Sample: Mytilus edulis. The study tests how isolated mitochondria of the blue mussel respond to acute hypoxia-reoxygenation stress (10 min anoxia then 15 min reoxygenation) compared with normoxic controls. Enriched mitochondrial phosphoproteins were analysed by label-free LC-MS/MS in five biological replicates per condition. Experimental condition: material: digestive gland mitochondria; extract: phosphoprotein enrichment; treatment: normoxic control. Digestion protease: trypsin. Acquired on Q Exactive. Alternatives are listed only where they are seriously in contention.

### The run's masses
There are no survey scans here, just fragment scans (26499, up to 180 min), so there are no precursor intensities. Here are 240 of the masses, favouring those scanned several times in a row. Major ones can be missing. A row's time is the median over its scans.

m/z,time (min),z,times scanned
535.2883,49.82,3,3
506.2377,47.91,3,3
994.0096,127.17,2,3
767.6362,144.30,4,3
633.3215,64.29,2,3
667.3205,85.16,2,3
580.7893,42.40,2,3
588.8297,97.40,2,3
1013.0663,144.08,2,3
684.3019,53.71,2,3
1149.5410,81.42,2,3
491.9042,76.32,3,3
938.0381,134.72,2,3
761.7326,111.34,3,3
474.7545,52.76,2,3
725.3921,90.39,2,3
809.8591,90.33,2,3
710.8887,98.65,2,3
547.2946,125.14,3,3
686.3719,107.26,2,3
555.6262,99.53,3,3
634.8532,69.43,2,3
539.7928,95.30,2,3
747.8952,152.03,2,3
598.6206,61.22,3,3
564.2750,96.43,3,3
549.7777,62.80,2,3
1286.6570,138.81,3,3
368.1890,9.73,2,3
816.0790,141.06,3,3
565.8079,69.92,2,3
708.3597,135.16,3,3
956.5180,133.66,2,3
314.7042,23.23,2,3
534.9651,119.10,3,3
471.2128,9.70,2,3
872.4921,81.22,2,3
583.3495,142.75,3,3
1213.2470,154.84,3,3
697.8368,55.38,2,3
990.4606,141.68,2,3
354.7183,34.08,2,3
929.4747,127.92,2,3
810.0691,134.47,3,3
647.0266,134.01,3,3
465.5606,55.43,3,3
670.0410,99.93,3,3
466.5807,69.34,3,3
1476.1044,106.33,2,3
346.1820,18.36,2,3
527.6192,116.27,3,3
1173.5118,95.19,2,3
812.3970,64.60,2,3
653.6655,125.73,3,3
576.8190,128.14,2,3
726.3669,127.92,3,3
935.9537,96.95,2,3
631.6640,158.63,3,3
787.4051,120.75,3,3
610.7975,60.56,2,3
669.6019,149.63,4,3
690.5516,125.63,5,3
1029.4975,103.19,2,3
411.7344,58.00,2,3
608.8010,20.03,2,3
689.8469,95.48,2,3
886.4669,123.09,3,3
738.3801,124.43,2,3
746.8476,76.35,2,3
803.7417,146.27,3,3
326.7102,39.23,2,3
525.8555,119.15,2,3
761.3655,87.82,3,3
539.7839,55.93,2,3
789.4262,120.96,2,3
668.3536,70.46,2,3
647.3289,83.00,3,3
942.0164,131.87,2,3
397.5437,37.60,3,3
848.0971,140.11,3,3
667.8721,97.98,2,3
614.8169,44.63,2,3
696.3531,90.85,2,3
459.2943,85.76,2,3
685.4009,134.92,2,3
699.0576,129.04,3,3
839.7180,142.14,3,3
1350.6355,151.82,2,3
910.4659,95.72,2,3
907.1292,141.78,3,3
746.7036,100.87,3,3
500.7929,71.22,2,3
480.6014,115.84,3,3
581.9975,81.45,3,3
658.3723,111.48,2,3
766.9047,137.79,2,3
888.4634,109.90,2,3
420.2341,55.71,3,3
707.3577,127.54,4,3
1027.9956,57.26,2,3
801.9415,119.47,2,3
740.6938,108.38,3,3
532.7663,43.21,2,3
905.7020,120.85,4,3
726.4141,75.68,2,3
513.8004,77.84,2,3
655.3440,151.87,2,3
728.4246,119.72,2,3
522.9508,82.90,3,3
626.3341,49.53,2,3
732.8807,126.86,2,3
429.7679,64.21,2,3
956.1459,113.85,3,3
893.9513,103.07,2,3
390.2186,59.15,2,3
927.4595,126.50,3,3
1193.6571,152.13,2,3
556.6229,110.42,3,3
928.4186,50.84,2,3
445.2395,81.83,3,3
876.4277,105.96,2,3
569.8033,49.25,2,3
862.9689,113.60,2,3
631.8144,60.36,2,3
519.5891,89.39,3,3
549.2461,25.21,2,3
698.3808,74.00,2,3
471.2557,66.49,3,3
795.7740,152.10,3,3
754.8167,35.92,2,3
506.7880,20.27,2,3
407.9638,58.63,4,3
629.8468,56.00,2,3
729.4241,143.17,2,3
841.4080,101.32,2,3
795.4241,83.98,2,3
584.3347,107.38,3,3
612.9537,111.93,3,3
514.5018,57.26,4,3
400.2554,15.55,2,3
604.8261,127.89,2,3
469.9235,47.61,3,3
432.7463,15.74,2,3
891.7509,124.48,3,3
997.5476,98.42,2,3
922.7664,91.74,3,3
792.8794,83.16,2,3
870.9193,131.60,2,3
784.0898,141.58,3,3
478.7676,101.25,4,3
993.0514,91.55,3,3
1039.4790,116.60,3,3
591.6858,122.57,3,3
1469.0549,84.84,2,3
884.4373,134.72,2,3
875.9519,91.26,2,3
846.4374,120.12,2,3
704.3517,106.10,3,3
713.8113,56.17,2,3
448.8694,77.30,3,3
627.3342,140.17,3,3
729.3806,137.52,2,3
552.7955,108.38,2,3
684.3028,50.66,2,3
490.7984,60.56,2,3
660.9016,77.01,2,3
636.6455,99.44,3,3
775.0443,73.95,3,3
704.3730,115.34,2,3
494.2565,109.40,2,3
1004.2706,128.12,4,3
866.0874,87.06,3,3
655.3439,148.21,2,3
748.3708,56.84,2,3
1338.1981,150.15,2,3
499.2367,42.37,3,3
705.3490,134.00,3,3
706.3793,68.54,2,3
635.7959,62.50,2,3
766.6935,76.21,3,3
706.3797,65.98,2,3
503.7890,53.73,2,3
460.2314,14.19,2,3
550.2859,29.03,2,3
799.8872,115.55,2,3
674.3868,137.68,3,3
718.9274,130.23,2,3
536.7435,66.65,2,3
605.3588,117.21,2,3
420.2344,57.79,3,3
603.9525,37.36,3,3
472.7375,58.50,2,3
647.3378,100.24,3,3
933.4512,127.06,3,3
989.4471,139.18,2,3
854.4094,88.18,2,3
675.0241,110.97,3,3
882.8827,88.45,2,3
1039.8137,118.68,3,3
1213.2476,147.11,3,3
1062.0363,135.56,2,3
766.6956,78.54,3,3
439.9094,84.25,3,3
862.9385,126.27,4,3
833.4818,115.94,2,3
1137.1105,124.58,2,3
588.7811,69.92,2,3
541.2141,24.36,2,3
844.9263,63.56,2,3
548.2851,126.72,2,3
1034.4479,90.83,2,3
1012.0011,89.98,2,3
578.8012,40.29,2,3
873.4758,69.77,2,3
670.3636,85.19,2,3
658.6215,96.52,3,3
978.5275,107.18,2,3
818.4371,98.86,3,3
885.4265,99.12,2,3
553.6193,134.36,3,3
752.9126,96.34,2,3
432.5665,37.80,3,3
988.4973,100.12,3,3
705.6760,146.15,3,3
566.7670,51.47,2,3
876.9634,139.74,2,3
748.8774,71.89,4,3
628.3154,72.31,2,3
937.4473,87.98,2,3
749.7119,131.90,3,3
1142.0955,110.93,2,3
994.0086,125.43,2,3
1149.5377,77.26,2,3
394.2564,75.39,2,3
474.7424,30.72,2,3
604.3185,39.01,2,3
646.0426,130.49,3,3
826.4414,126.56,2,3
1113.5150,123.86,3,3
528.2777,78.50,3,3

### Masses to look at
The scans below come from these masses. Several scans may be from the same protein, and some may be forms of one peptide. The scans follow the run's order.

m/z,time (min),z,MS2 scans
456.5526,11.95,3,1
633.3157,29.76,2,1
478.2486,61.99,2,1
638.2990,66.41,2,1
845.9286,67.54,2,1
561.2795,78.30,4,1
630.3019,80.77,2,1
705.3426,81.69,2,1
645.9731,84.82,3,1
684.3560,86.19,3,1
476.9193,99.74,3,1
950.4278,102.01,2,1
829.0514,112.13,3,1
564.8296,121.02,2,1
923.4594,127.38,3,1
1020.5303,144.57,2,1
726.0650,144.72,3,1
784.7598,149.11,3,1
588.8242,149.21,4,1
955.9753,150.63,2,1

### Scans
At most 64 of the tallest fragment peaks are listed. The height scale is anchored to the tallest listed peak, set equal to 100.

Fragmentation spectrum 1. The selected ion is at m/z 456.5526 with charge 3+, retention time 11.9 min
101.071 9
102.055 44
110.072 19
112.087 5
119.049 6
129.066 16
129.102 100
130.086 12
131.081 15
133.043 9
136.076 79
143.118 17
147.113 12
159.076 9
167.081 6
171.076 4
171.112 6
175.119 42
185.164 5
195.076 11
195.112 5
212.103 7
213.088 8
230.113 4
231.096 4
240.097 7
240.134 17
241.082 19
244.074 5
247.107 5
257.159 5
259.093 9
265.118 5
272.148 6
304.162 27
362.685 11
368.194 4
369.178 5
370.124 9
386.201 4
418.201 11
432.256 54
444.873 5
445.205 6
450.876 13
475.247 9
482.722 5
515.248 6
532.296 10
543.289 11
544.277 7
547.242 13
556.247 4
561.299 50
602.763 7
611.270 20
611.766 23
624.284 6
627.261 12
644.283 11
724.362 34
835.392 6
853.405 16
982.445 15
Best candidate: KQEEEYEKER, probability 99%
Annotated peaks: 175.119 is y(1), 304.162 is y(2), 432.256 is y(3), 561.299 is y(4), 724.362 is y(5), 362.685 is y(5)^2, 853.405 is y(6), 982.445 is y(7), 556.247 is y(8)^2, 257.159 is b(2), 386.201 is b(3), 515.248 is b(4), 644.283 is b(5), 543.289 is y(4)-H2O, 544.277 is y(4)-NH3, 272.148 is y(4)-H2O^2, 835.392 is y(6)-H2O, 418.201 is y(6)-H2O^2, 482.722 is y(7)-H2O^2, 547.242 is y(8)-H2O^2, 611.270 is y(9)-H2O^2, 611.766 is y(9)-NH3^2, 240.134 is b(2)-NH3, 368.194 is b(3)-H2O, 369.178 is b(3)-NH3, 627.261 is b(5)-NH3, 450.876 is precursor-NH3^3, 231.096 is internal-EE-CO, 241.082 is internal-EE-H2O, 259.093 is internal-EE, 101.071 is imm. Q, 102.055 is imm. E, 112.087 is imm. R-NH3, 136.076 is imm. Y

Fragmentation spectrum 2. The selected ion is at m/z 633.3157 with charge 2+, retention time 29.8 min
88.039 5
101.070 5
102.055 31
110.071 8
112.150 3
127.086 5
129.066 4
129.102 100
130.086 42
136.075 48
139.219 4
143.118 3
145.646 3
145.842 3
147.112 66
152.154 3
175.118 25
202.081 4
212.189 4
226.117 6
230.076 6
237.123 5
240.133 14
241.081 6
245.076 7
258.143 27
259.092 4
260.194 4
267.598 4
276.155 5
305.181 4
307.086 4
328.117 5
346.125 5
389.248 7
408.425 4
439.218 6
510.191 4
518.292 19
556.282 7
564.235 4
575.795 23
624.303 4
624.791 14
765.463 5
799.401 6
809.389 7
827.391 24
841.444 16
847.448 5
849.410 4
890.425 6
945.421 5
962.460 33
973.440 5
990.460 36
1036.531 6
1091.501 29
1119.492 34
Best candidate: DNGIRPSSYEK, probability 90%
Annotated peaks: 147.112 is y(1), 276.155 is y(2), 439.218 is y(3), 1036.531 is y(9), 575.795 is y(10)^2, 230.076 is b(2), 556.282 is b(5), 827.391 is b(8), 990.460 is b(9), 1119.492 is b(10), 129.102 is y(1)-H2O, 130.086 is y(1)-NH3, 258.143 is y(2)-H2O, 849.410 is y(7)-NH3, 809.389 is b(8)-H2O, 973.440 is b(9)-NH3, 88.039 is a(1), 202.081 is a(2), 799.401 is a(8), 962.460 is a(9), 1091.501 is a(10), 624.303 is precursor-H2O^2, 624.791 is precursor-NH3^2, 102.055 is imm. E, 136.075 is imm. Y

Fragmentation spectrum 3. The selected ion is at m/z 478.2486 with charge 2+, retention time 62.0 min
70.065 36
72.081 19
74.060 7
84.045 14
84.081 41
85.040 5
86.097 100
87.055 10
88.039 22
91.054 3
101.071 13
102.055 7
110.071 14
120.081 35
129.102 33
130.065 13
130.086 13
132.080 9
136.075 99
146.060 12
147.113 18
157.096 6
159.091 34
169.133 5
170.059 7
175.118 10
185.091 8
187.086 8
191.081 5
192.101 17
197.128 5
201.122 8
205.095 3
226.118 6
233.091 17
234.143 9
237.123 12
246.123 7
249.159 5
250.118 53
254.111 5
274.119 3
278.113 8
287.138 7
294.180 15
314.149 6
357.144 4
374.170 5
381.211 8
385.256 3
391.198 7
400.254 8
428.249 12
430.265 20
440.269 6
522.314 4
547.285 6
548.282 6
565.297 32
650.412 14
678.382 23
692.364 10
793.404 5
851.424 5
Best candidate: NYLSPSFK, probability 99%
Annotated peaks: 147.113 is y(1), 294.180 is y(2), 381.211 is y(3), 565.297 is y(5), 678.382 is y(6), 278.113 is b(2), 391.198 is b(3), 129.102 is y(1)-H2O, 130.086 is y(1)-NH3, 547.285 is y(5)-H2O, 374.170 is b(3)-NH3, 87.055 is a(1), 250.118 is a(2), 157.096 is internal-SP-CO, 185.091 is internal-SP, 201.122 is internal-LS, 70.065 is imm. P, 84.081 is imm. K-NH3, 86.097 is imm. L/I, 120.081 is imm. F, 136.075 is imm. Y

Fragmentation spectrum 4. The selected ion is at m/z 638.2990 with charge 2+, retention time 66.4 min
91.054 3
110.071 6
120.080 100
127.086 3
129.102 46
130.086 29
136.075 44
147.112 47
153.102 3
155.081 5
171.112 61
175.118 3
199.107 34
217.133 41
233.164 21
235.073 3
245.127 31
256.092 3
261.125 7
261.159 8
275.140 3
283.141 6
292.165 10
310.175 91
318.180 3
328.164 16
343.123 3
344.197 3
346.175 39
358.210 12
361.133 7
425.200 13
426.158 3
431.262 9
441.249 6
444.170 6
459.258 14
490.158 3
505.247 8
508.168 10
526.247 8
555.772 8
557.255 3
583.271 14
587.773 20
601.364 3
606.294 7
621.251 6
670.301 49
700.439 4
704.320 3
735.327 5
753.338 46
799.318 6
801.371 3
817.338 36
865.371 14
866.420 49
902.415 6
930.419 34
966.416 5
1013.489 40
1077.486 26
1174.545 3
Best candidate: TPFLM[Oxidation]SGTDYK, probability 99%
Annotated peaks: 147.112 is y(1), 310.175 is y(2), 425.200 is y(3), 526.247 is y(4), 583.271 is y(5), 670.301 is y(6), 817.338 is y(7), 930.419 is y(8), 1077.486 is y(9), 1174.545 is y(10), 587.773 is y(10)^2, 199.107 is b(2), 346.175 is b(3), 459.258 is b(4), 606.294 is b(5), 966.416 is b(9), 129.102 is y(1)-H2O, 130.086 is y(1)-NH3, 292.165 is y(2)-H2O, 753.338 is y(7)-CH4SO, 799.318 is y(7)-H2O, 866.420 is y(8)-CH4SO, 1013.489 is y(9)-CH4SO, 555.772 is y(10)-CH4SO^2, 328.164 is b(3)-H2O, 441.249 is b(4)-H2O, 902.415 is b(9)-CH4SO, 171.112 is a(2), 318.180 is a(3), 431.262 is a(4), 217.133 is internal-PF-CO, 233.164 is internal-FL-CO, 235.073 is internal-M[Oxidation]S, 245.127 is internal-PF, 261.125 is internal-LM[Oxidation], 261.159 is internal-FL, 358.210 is internal-PFL, 361.133 is internal-SGTD, 505.247 is internal-PFLM[Oxidation], 120.080 is imm. F, 136.075 is imm. Y

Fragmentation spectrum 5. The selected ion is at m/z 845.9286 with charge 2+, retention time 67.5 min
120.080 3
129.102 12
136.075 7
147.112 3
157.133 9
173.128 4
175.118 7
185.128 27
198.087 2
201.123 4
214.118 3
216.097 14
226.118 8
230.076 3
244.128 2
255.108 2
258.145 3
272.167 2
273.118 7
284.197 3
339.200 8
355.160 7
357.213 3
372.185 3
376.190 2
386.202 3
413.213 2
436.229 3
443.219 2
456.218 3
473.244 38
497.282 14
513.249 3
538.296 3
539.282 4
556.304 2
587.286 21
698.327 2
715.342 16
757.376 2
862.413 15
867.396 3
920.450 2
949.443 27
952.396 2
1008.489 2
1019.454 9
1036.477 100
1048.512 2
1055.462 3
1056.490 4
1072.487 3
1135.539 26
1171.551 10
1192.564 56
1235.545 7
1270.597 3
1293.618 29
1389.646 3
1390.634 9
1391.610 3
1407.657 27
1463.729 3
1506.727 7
Best candidate: IAVNTGVSSFQNPGGSR, probability 99%
Annotated peaks: 175.118 is y(1), 376.190 is y(4), 473.244 is y(5), 587.286 is y(6), 715.342 is y(7), 862.413 is y(8), 949.443 is y(9), 1036.477 is y(10), 1135.539 is y(11), 1192.564 is y(12), 1293.618 is y(13), 1407.657 is y(14), 1506.727 is y(15), 185.128 is b(2), 284.197 is b(3), 556.304 is b(6), 456.218 is y(5)-NH3, 698.327 is y(7)-NH3, 1019.454 is y(10)-NH3, 1389.646 is y(14)-H2O, 1390.634 is y(14)-NH3, 538.296 is b(6)-H2O, 539.282 is b(6)-NH3, 157.133 is a(2), 198.087 is internal-NT-H2O, 214.118 is internal-VN, 216.097 is internal-NT, 226.118 is internal-GVS-H2O, 244.128 is internal-GVS, 255.108 is internal-NTG-H2O, 258.145 is internal-TGV, 273.118 is internal-NTG, 372.185 is internal-VNTG, 386.202 is internal-AVNT, 120.080 is imm. F

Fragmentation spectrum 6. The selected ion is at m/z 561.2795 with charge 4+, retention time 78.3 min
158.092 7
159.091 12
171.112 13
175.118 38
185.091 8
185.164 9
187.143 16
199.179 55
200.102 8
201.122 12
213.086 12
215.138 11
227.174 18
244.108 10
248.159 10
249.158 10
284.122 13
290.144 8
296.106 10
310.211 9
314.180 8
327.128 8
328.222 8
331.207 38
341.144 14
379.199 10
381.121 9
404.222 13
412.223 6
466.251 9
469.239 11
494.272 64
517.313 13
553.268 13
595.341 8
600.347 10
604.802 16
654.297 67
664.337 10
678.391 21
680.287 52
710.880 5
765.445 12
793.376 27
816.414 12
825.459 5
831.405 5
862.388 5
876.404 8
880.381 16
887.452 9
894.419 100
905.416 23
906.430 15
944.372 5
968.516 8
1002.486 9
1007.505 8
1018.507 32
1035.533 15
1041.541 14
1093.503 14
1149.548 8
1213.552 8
Best candidate: GWIHPDAQIKPDAGVC[Carbamidomethyl]YGVR at M+3, probability 90%
Annotated peaks: 175.118 is y(1), 331.207 is y(3), 494.272 is y(4), 654.297 is y(5), 1093.503 is y(10), 244.108 is b(2), 905.416 is b(8), 1018.507 is b(9), 158.092 is y(1)-NH3, 314.180 is y(3)-NH3, 793.376 is y(7)-NH3, 284.122 is internal-PDA, 341.144 is internal-PDAG, 381.121 is internal-C[Carbamidomethyl]YG, 159.091 is imm. W

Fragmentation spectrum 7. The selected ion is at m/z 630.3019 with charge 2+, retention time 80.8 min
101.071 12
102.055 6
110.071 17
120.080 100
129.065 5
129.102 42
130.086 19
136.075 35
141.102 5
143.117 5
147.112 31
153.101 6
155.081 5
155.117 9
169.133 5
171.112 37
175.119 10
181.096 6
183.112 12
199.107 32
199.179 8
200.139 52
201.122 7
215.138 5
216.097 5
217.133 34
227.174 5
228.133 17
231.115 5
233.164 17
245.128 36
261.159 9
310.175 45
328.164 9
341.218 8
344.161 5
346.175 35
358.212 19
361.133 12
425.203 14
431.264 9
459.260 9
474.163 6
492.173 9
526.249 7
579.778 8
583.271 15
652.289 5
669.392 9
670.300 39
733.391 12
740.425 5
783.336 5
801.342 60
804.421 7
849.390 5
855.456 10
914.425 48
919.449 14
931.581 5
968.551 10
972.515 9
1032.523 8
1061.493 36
Relative to scan 4, the neutral mass is about 15.99 Da lighter. The peaks in common include scan 4's b(3), b(4), y(1), y(2), y(3), y(4), y(5) and y(6). Shifted by that mass, divided by the ion's charge: scan 4's y(7) to 801.342, y(8) to 914.425, y(9) to 1061.493, y(10)^2 to 579.778.
Best candidate: TPFLMSGTDYK, probability 99%
Annotated peaks: 147.112 is y(1), 310.175 is y(2), 425.203 is y(3), 526.249 is y(4), 583.271 is y(5), 670.300 is y(6), 801.342 is y(7), 914.425 is y(8), 1061.493 is y(9), 579.778 is y(10)^2, 199.107 is b(2), 346.175 is b(3), 459.260 is b(4), 129.102 is y(1)-H2O, 130.086 is y(1)-NH3, 652.289 is y(6)-H2O, 783.336 is y(7)-H2O, 181.096 is b(2)-H2O, 328.164 is b(3)-H2O, 171.112 is a(2), 431.264 is a(4), 217.133 is internal-PF-CO, 233.164 is internal-FL-CO, 245.128 is internal-PF, 261.159 is internal-FL, 358.212 is internal-PFL, 361.133 is internal-SGTD, 120.080 is imm. F, 136.075 is imm. Y
Probably mixed in: NLLDAPM[Oxidation]VVGSK/2 at m/z 630.34, with 228.133 is b(2), 341.218 is b(3), 733.391 is y(7), 804.421 is y(8), 919.449 is y(9)

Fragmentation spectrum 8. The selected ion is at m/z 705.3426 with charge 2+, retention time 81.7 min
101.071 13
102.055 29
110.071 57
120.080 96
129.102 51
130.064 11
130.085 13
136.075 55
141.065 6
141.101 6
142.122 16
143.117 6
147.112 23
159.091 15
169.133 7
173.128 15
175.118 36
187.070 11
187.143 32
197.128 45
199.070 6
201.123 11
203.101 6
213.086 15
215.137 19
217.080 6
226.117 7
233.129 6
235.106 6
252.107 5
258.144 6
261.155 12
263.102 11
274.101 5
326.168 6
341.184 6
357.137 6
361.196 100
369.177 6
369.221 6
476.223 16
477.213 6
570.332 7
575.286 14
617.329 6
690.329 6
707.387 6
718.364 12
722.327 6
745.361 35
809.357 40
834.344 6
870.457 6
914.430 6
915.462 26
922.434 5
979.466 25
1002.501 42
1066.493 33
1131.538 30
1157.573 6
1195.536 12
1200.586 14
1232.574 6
Best candidate: LTESGLSM[Oxidation]VDWR, probability 99%
Annotated peaks: 175.118 is y(1), 361.196 is y(2), 476.223 is y(3), 575.286 is y(4), 722.327 is y(5), 809.357 is y(6), 922.434 is y(7), 979.466 is y(8), 1066.493 is y(9), 1195.536 is y(10), 215.137 is b(2), 745.361 is y(6)-CH4SO, 915.462 is y(8)-CH4SO, 1002.501 is y(9)-CH4SO, 1131.538 is y(10)-CH4SO, 197.128 is b(2)-H2O, 326.168 is b(3)-H2O, 870.457 is b(9)-CH4SO, 187.143 is a(2), 258.144 is internal-SGL, 274.101 is internal-ESG, 102.055 is imm. E, 159.091 is imm. W

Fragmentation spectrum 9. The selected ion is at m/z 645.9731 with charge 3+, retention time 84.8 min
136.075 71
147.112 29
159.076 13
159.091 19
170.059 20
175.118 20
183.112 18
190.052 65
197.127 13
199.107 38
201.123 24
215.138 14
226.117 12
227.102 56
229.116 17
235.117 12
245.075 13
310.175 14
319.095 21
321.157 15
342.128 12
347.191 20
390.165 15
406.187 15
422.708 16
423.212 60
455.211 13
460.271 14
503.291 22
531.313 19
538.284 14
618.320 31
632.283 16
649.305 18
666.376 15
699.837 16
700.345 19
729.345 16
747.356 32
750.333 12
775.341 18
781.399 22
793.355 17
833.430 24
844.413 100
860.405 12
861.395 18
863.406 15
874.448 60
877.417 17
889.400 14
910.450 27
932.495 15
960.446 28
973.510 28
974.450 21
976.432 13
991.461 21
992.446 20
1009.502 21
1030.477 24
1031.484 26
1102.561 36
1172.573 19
Best candidate: TM[Oxidation]IGGPYGLGEPEDQSLR, probability 85%; anything else, probability 15%
Annotated peaks: 175.118 is y(1), 503.291 is y(4), 618.320 is y(5), 747.356 is y(6), 844.413 is y(7), 422.708 is y(7)^2, 1030.477 is y(9), 793.355 is b(8), 729.345 is y(6)-H2O, 775.341 is b(8)-H2O, 342.128 is internal-PED, 136.075 is imm. Y, 1031.484 is y(9) 13C

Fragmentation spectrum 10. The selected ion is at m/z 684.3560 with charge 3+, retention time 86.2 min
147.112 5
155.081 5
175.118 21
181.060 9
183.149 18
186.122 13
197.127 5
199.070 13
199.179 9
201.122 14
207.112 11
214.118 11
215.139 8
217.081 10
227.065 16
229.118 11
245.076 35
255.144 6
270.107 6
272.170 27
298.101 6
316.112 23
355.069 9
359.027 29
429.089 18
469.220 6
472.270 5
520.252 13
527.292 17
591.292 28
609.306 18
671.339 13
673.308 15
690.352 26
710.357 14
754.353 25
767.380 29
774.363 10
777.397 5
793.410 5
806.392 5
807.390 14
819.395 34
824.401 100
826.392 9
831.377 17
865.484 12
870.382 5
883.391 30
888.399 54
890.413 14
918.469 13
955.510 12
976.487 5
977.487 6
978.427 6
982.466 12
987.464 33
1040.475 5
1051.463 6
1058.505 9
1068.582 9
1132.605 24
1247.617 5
Best candidate: IGPITEKDTLVEYAM[Oxidation]TPR at M+1, probability 90%
Annotated peaks: 175.118 is y(1), 272.170 is y(2), 520.252 is y(4), 591.292 is y(5), 754.353 is y(6), 883.391 is y(7), 982.466 is y(8), 955.510 is b(9), 1068.582 is b(10), 255.144 is y(2)-NH3, 527.292 is y(5)-CH4SO, 690.352 is y(6)-CH4SO, 819.395 is y(7)-CH4SO, 918.469 is y(8)-CH4SO, 1247.617 is y(11)-CH4SO, 826.392 is y(14)-H2O^2

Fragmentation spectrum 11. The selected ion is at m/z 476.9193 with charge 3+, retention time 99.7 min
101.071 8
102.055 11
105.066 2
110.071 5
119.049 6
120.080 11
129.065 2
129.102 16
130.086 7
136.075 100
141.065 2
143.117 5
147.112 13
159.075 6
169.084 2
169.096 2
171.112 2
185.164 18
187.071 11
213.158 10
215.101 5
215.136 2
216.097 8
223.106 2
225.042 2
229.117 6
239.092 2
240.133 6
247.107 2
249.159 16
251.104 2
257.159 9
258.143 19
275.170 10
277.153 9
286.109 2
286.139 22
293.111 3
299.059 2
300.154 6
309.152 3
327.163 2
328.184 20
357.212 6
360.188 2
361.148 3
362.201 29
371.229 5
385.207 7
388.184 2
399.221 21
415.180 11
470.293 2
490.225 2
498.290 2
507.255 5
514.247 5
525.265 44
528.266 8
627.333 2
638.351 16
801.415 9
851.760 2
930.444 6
Best candidate: no reliable match

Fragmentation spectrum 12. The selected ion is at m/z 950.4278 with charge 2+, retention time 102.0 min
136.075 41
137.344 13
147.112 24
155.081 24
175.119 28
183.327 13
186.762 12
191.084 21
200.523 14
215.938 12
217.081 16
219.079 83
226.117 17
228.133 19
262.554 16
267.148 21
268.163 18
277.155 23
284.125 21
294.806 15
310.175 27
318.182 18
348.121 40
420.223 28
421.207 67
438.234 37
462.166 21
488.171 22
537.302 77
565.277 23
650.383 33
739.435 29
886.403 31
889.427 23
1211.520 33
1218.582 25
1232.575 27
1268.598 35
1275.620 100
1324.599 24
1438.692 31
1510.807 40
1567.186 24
Best candidate: M[Oxidation]AENYGFEYELVQYK, probability 99%
Annotated peaks: 147.112 is y(1), 310.175 is y(2), 438.234 is y(3), 537.302 is y(4), 650.383 is y(5), 1275.620 is y(10), 1438.692 is y(11), 219.079 is b(2), 348.121 is b(3), 462.166 is b(4), 420.223 is y(3)-H2O, 421.207 is y(3)-NH3, 155.081 is b(2)-CH4SO, 284.125 is b(3)-CH4SO, 191.084 is a(2), 228.133 is internal-VQ, 136.075 is imm. Y

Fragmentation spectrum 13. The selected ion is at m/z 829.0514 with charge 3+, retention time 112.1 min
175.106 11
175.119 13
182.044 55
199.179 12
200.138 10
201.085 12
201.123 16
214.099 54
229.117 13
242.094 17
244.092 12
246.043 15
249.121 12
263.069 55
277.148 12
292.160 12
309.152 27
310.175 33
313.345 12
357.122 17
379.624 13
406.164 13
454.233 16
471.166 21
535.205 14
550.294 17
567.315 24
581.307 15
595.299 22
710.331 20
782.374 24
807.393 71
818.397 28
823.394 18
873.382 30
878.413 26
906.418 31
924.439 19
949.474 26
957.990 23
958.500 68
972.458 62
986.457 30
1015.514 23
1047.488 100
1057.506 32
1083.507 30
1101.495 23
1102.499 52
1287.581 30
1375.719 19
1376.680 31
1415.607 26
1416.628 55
Best candidate: DM[Oxidation]KPPQNLQEWEEEFEKYK at M+1, probability 90%
Annotated peaks: 310.175 is y(2), 567.315 is y(4), 972.458 is y(7), 1101.495 is y(8), 1287.581 is y(9), 1416.628 is y(10), 1047.488 is y(16)^2, 263.069 is b(2), 1083.507 is y(8)-H2O, 535.205 is internal-EEEF, 550.294 is internal-PPQNL, 1102.499 is y(8) 13C

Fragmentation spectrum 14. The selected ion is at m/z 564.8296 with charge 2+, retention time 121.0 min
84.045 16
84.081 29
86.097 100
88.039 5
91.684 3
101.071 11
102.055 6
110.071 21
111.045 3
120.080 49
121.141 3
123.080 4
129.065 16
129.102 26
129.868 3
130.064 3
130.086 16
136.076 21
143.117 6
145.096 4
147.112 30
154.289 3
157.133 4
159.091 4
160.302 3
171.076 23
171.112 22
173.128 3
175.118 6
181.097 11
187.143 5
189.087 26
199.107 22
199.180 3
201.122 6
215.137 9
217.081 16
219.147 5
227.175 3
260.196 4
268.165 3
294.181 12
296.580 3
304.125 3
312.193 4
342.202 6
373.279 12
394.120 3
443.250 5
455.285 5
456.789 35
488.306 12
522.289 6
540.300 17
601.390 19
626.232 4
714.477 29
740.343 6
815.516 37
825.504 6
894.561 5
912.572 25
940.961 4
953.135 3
Best candidate: TDPTIIDLLK, probability 99%
Annotated peaks: 147.112 is y(1), 260.196 is y(2), 373.279 is y(3), 488.306 is y(4), 601.390 is y(5), 714.477 is y(6), 815.516 is y(7), 912.572 is y(8), 456.789 is y(8)^2, 217.081 is b(2), 129.102 is y(1)-H2O, 130.086 is y(1)-NH3, 894.561 is y(8)-H2O, 189.087 is a(2), 171.112 is internal-PT-CO, 181.097 is internal-PT-H2O, 187.143 is internal-TI-CO, 199.107 is internal-PT, 199.180 is internal-II-CO, 215.137 is internal-TI, 227.175 is internal-II, 294.181 is internal-PTI-H2O, 312.193 is internal-PTI, 342.202 is internal-IID, 443.250 is internal-TIID, 455.285 is internal-IIDL, 540.300 is internal-PTIID, 84.081 is imm. K-NH3, 86.097 is imm. L/I, 88.039 is imm. D

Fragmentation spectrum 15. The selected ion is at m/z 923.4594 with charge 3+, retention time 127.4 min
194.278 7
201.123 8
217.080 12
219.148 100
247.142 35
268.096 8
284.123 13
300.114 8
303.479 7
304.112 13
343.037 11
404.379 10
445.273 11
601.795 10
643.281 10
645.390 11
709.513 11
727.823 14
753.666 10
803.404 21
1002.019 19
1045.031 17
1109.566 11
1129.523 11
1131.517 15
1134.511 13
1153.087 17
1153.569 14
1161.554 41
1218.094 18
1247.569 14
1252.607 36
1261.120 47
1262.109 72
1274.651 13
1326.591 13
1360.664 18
Best candidate: FVSESESSEIREIIGQSEDSINAIK at M+1, probability 90%
Annotated peaks: 445.273 is y(4), 645.390 is y(6), 1161.554 is y(11), 1274.651 is y(12), 1045.031 is y(19)^2, 1109.566 is y(20)^2, 1153.087 is y(21)^2, 1261.120 is y(23)^2, 247.142 is b(2), 1252.607 is y(23)-NH3^2, 219.148 is a(2), 201.123 is internal-SI, 217.080 is internal-SE, 304.112 is internal-SES

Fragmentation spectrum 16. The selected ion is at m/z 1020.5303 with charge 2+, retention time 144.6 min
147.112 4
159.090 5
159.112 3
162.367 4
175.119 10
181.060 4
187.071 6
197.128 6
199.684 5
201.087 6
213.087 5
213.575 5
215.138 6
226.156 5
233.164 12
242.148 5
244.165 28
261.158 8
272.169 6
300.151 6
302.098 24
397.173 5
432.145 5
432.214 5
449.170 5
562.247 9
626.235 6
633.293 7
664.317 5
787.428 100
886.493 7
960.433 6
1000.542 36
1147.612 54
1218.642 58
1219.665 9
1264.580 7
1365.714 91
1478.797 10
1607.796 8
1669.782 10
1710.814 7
Best candidate: LFDGEIFAFNVPVSETVR, probability 99%
Annotated peaks: 175.119 is y(1), 787.428 is y(7), 886.493 is y(8), 1000.542 is y(9), 1147.612 is y(10), 1218.642 is y(11), 1365.714 is y(12), 1478.797 is y(13), 261.158 is b(2), 562.247 is b(5), 233.164 is a(2), 187.071 is internal-GE, 197.128 is internal-VP, 302.098 is internal-DGE

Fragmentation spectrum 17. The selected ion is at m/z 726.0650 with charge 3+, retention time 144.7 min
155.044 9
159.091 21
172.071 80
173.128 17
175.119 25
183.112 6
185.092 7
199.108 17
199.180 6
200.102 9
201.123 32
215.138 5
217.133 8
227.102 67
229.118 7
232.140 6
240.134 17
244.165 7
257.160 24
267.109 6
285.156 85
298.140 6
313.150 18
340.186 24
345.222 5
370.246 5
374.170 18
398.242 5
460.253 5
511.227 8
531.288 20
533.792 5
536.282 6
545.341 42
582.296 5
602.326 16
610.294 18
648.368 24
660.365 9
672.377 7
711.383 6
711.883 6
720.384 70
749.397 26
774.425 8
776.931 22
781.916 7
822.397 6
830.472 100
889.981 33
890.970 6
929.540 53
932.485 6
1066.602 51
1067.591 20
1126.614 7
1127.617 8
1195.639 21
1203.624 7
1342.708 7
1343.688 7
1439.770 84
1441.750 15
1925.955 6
Best candidate: GNLIPEIPFEHVGIDSLLGR, probability 99%
Annotated peaks: 175.119 is y(1), 232.140 is y(2), 345.222 is y(3), 545.341 is y(5), 660.365 is y(6), 830.472 is y(8), 929.540 is y(9), 1066.602 is y(10), 1195.639 is y(11), 1342.708 is y(12), 1439.770 is y(13), 720.384 is y(13)^2, 776.931 is y(14)^2, 889.981 is y(16)^2, 172.071 is b(2), 285.156 is b(3), 398.242 is b(4), 711.383 is y(13)-H2O^2, 155.044 is b(2)-NH3, 257.160 is a(3), 370.246 is a(4), 173.128 is internal-SL-CO, 183.112 is internal-SL-H2O, 199.108 is internal-PE-CO, 201.123 is internal-SL, 227.102 is internal-PE, 229.118 is internal-ID, 267.109 is internal-EH, 340.186 is internal-IPE, 374.170 is internal-PFE, 511.227 is internal-PFEH, 610.294 is internal-PFEHV, 711.883 is y(13)-H2O^2 13C

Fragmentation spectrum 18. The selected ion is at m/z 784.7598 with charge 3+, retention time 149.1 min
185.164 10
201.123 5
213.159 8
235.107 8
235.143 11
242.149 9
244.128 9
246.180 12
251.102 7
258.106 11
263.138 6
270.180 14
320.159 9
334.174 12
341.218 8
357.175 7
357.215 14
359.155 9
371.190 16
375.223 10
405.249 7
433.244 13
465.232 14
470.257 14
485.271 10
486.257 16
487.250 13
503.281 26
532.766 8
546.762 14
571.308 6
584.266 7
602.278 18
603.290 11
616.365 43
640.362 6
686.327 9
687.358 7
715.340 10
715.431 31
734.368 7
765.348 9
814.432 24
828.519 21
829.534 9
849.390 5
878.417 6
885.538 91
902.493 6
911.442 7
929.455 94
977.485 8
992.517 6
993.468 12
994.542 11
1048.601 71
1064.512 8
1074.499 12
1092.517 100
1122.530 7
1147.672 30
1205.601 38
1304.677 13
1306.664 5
Best candidate: SGVDKDIVDYIVYGIVIQEVK, probability 99%
Annotated peaks: 246.180 is y(2), 375.223 is y(3), 503.281 is y(4), 616.365 is y(5), 715.431 is y(6), 828.519 is y(7), 885.538 is y(8), 1048.601 is y(9), 1147.672 is y(10), 244.128 is b(3), 359.155 is b(4), 487.250 is b(5), 602.278 is b(6), 814.432 is b(8), 929.455 is b(9), 465.232 is b(9)^2, 1092.517 is b(10), 546.762 is b(10)^2, 1205.601 is b(11), 1304.677 is b(12), 734.368 is b(13)^2, 357.215 is y(3)-H2O, 485.271 is y(4)-H2O, 486.257 is y(4)-NH3, 584.266 is b(6)-H2O, 911.442 is b(9)-H2O, 1074.499 is b(10)-H2O, 185.164 is internal-IV-CO, 213.159 is internal-IV, 235.143 is internal-VY-CO, 242.149 is internal-IQ, 258.106 is internal-QE, 263.138 is internal-VY, 270.180 is internal-GIV, 320.159 is internal-VYG, 334.174 is internal-YGI, 341.218 is internal-VIQ, 357.175 is internal-QEV, 371.190 is internal-IQE, 433.244 is internal-IVYG, 470.257 is internal-VIQE

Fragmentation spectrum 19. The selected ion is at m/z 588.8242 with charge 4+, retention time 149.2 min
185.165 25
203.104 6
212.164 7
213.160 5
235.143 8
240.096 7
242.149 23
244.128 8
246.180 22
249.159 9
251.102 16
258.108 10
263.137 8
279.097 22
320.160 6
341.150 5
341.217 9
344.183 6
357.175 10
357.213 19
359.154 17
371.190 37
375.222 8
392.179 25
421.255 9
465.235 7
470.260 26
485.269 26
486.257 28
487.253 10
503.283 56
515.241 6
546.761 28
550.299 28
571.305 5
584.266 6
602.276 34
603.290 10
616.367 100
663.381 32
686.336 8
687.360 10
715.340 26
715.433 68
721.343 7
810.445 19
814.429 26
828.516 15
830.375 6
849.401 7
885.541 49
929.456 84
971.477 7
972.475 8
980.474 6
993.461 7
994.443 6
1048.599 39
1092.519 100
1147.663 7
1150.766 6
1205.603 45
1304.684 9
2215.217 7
Same neutral mass as scan 18, at another charge and at about the same time. Recurring here: that scan's y(3), y(4), y(5), y(6), y(7), y(8), y(9) and y(10).
Best candidate: SGVDKDIVDYIVYGIVIQEVK, probability 99%
Annotated peaks: 246.180 is y(2), 375.222 is y(3), 503.283 is y(4), 616.367 is y(5), 715.433 is y(6), 828.516 is y(7), 885.541 is y(8), 1048.599 is y(9), 1147.663 is y(10), 244.128 is b(3), 359.154 is b(4), 487.253 is b(5), 602.276 is b(6), 814.429 is b(8), 929.456 is b(9), 465.235 is b(9)^2, 1092.519 is b(10), 546.761 is b(10)^2, 1205.603 is b(11), 1304.684 is b(12), 357.213 is y(3)-H2O, 485.269 is y(4)-H2O, 486.257 is y(4)-NH3, 810.445 is y(14)-H2O^2, 341.150 is b(4)-H2O, 584.266 is b(6)-H2O, 185.165 is internal-IV-CO, 213.160 is internal-IV, 235.143 is internal-VY-CO, 240.096 is internal-QE-H2O, 242.149 is internal-IQ, 251.102 is internal-DY-CO, 258.108 is internal-QE, 263.137 is internal-VY, 279.097 is internal-DY, 320.160 is internal-VYG, 341.217 is internal-VIQ, 357.175 is internal-QEV, 371.190 is internal-IQE, 392.179 is internal-DYI, 470.260 is internal-VIQE

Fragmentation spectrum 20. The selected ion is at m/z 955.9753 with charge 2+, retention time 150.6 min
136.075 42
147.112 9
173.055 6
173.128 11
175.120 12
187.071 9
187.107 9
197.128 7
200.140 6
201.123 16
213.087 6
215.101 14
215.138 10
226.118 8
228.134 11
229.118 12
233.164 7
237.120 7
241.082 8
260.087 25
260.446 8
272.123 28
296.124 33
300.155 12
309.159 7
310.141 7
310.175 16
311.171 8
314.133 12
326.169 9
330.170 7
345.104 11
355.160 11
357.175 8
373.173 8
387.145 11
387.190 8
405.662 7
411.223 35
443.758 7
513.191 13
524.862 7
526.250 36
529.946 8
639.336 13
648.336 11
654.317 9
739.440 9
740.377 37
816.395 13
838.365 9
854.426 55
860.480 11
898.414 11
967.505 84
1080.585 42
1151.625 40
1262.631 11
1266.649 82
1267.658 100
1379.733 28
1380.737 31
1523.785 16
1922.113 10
Best candidate: GDVDGSIDAILNTLDTYK at M+1, probability 99%
Annotated peaks: 147.112 is y(1), 310.175 is y(2), 411.223 is y(3), 526.250 is y(4), 639.336 is y(5), 740.377 is y(6), 854.426 is y(7), 967.505 is y(8), 1080.585 is y(9), 1151.625 is y(10), 1266.649 is y(11), 1379.733 is y(12), 1523.785 is y(14), 173.055 is b(2), 272.123 is b(3), 387.145 is b(4), 513.191 is b(6)-H2O, 173.128 is internal-SI-CO, 187.071 is internal-DA, 187.107 is internal-DV-CO, 197.128 is internal-TL-H2O, 200.140 is internal-LN-CO, 201.123 is internal-SI, 215.101 is internal-DV, 215.138 is internal-TL, 228.134 is internal-LN, 229.118 is internal-ID, 260.087 is internal-DGS, 300.155 is internal-IDA, 373.173 is internal-DGSI, 136.075 is imm. Y, 1267.658 is y(11) 13C, 1380.737 is y(12) 13C

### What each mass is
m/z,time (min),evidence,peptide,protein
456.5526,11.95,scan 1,KQEEEYEKER,GDT1 family protein (A0A8S3VNB1)
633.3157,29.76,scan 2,DNGIRPSSYEK,acetyl-CoA C-acyltransferase (A0A8S3RL88)
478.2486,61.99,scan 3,NYLSPSFK,HUGT (A0A8S3QZG6)
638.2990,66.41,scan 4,TPFLM[Oxidation]SGTDYK,acetyl-CoA C-acyltransferase (A0A8S3RL88)
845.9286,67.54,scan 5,IAVNTGVSSFQNPGGSR,ADAM17 (A0A8S3VAE9)
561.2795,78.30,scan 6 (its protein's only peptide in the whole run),GWIHPDAQIKPDAGVC[Carbamidomethyl]YGVR at M+3,SHC1 (A0A8S3VSM9) (rests on one peptide)
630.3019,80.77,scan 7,TPFLMSGTDYK,acetyl-CoA C-acyltransferase (A0A8S3RL88)
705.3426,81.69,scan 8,LTESGLSM[Oxidation]VDWR,COX15 (A0A8S3UUY7)
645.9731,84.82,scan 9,TM[Oxidation]IGGPYGLGEPEDQSLR,COX assembly mitochondrial protein (A0A8S3PNI6)
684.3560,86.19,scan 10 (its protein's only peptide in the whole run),IGPITEKDTLVEYAM[Oxidation]TPR at M+1,SULT1 (A0A8S3SUC5) (rests on one peptide)
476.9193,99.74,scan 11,unknown,-
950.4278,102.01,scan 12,M[Oxidation]AENYGFEYELVQYK,HUGT (A0A8S3QZG6)
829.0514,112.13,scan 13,DM[Oxidation]KPPQNLQEWEEEFEKYK at M+1,COX15 (A0A8S3UUY7)
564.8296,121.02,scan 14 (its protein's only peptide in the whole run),TDPTIIDLLK,Uncharacterized protein (A0A8S3UDL9) (rests on one peptide)
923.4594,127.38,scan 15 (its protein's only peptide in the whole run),FVSESESSEIREIIGQSEDSINAIK at M+1,Uncharacterized protein (A0A8S3UDL9) (rests on one peptide)
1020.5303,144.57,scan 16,LFDGEIFAFNVPVSETVR,"Translation initiation factor IF-2, mitochondrial (A0A8S3SB22)"
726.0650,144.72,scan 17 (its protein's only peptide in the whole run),GNLIPEIPFEHVGIDSLLGR,"Protein phosphatase 1K, mitochondrial (A0A8S3SPF8) (rests on one peptide)"
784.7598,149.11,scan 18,SGVDKDIVDYIVYGIVIQEVK,acetyl-CoA C-acyltransferase (A0A8S3RL88)
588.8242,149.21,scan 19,SGVDKDIVDYIVYGIVIQEVK,acetyl-CoA C-acyltransferase (A0A8S3RL88)
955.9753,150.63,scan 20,GDVDGSIDAILNTLDTYK at M+1,"Translation initiation factor IF-2, mitochondrial (A0A8S3SB22)"

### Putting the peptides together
- Scans 2, 4, 7, 18 and 19: 3 peptides of acetyl-CoA C-acyltransferase (MEDL_21777, A0A8S3RL88). These scans cover residues 57-67, 86-106 and 275-285 of its 446 residues.
- Scans 3 and 12: 2 peptides of HUGT (MEDL_14390, A0A8S3QZG6). These scans cover residues 144-151 and 157-171 of its 409 residues.
- Scans 8 and 13: 2 peptides of COX15 (MEDL_57111, A0A8S3UUY7). These scans cover residues 107-118 and 122-140 of its 427 residues.
- Scans 14 and 15: 2 peptides of Uncharacterized protein (MEDL_52574, A0A8S3UDL9). These scans cover residues 49-83 of its 327 residues.
- Scans 16 and 20: 2 peptides of Translation initiation factor IF-2, mitochondrial (MEDL_31636, A0A8S3SB22). These scans cover residues 516-533 and 559-576 of its 720 residues.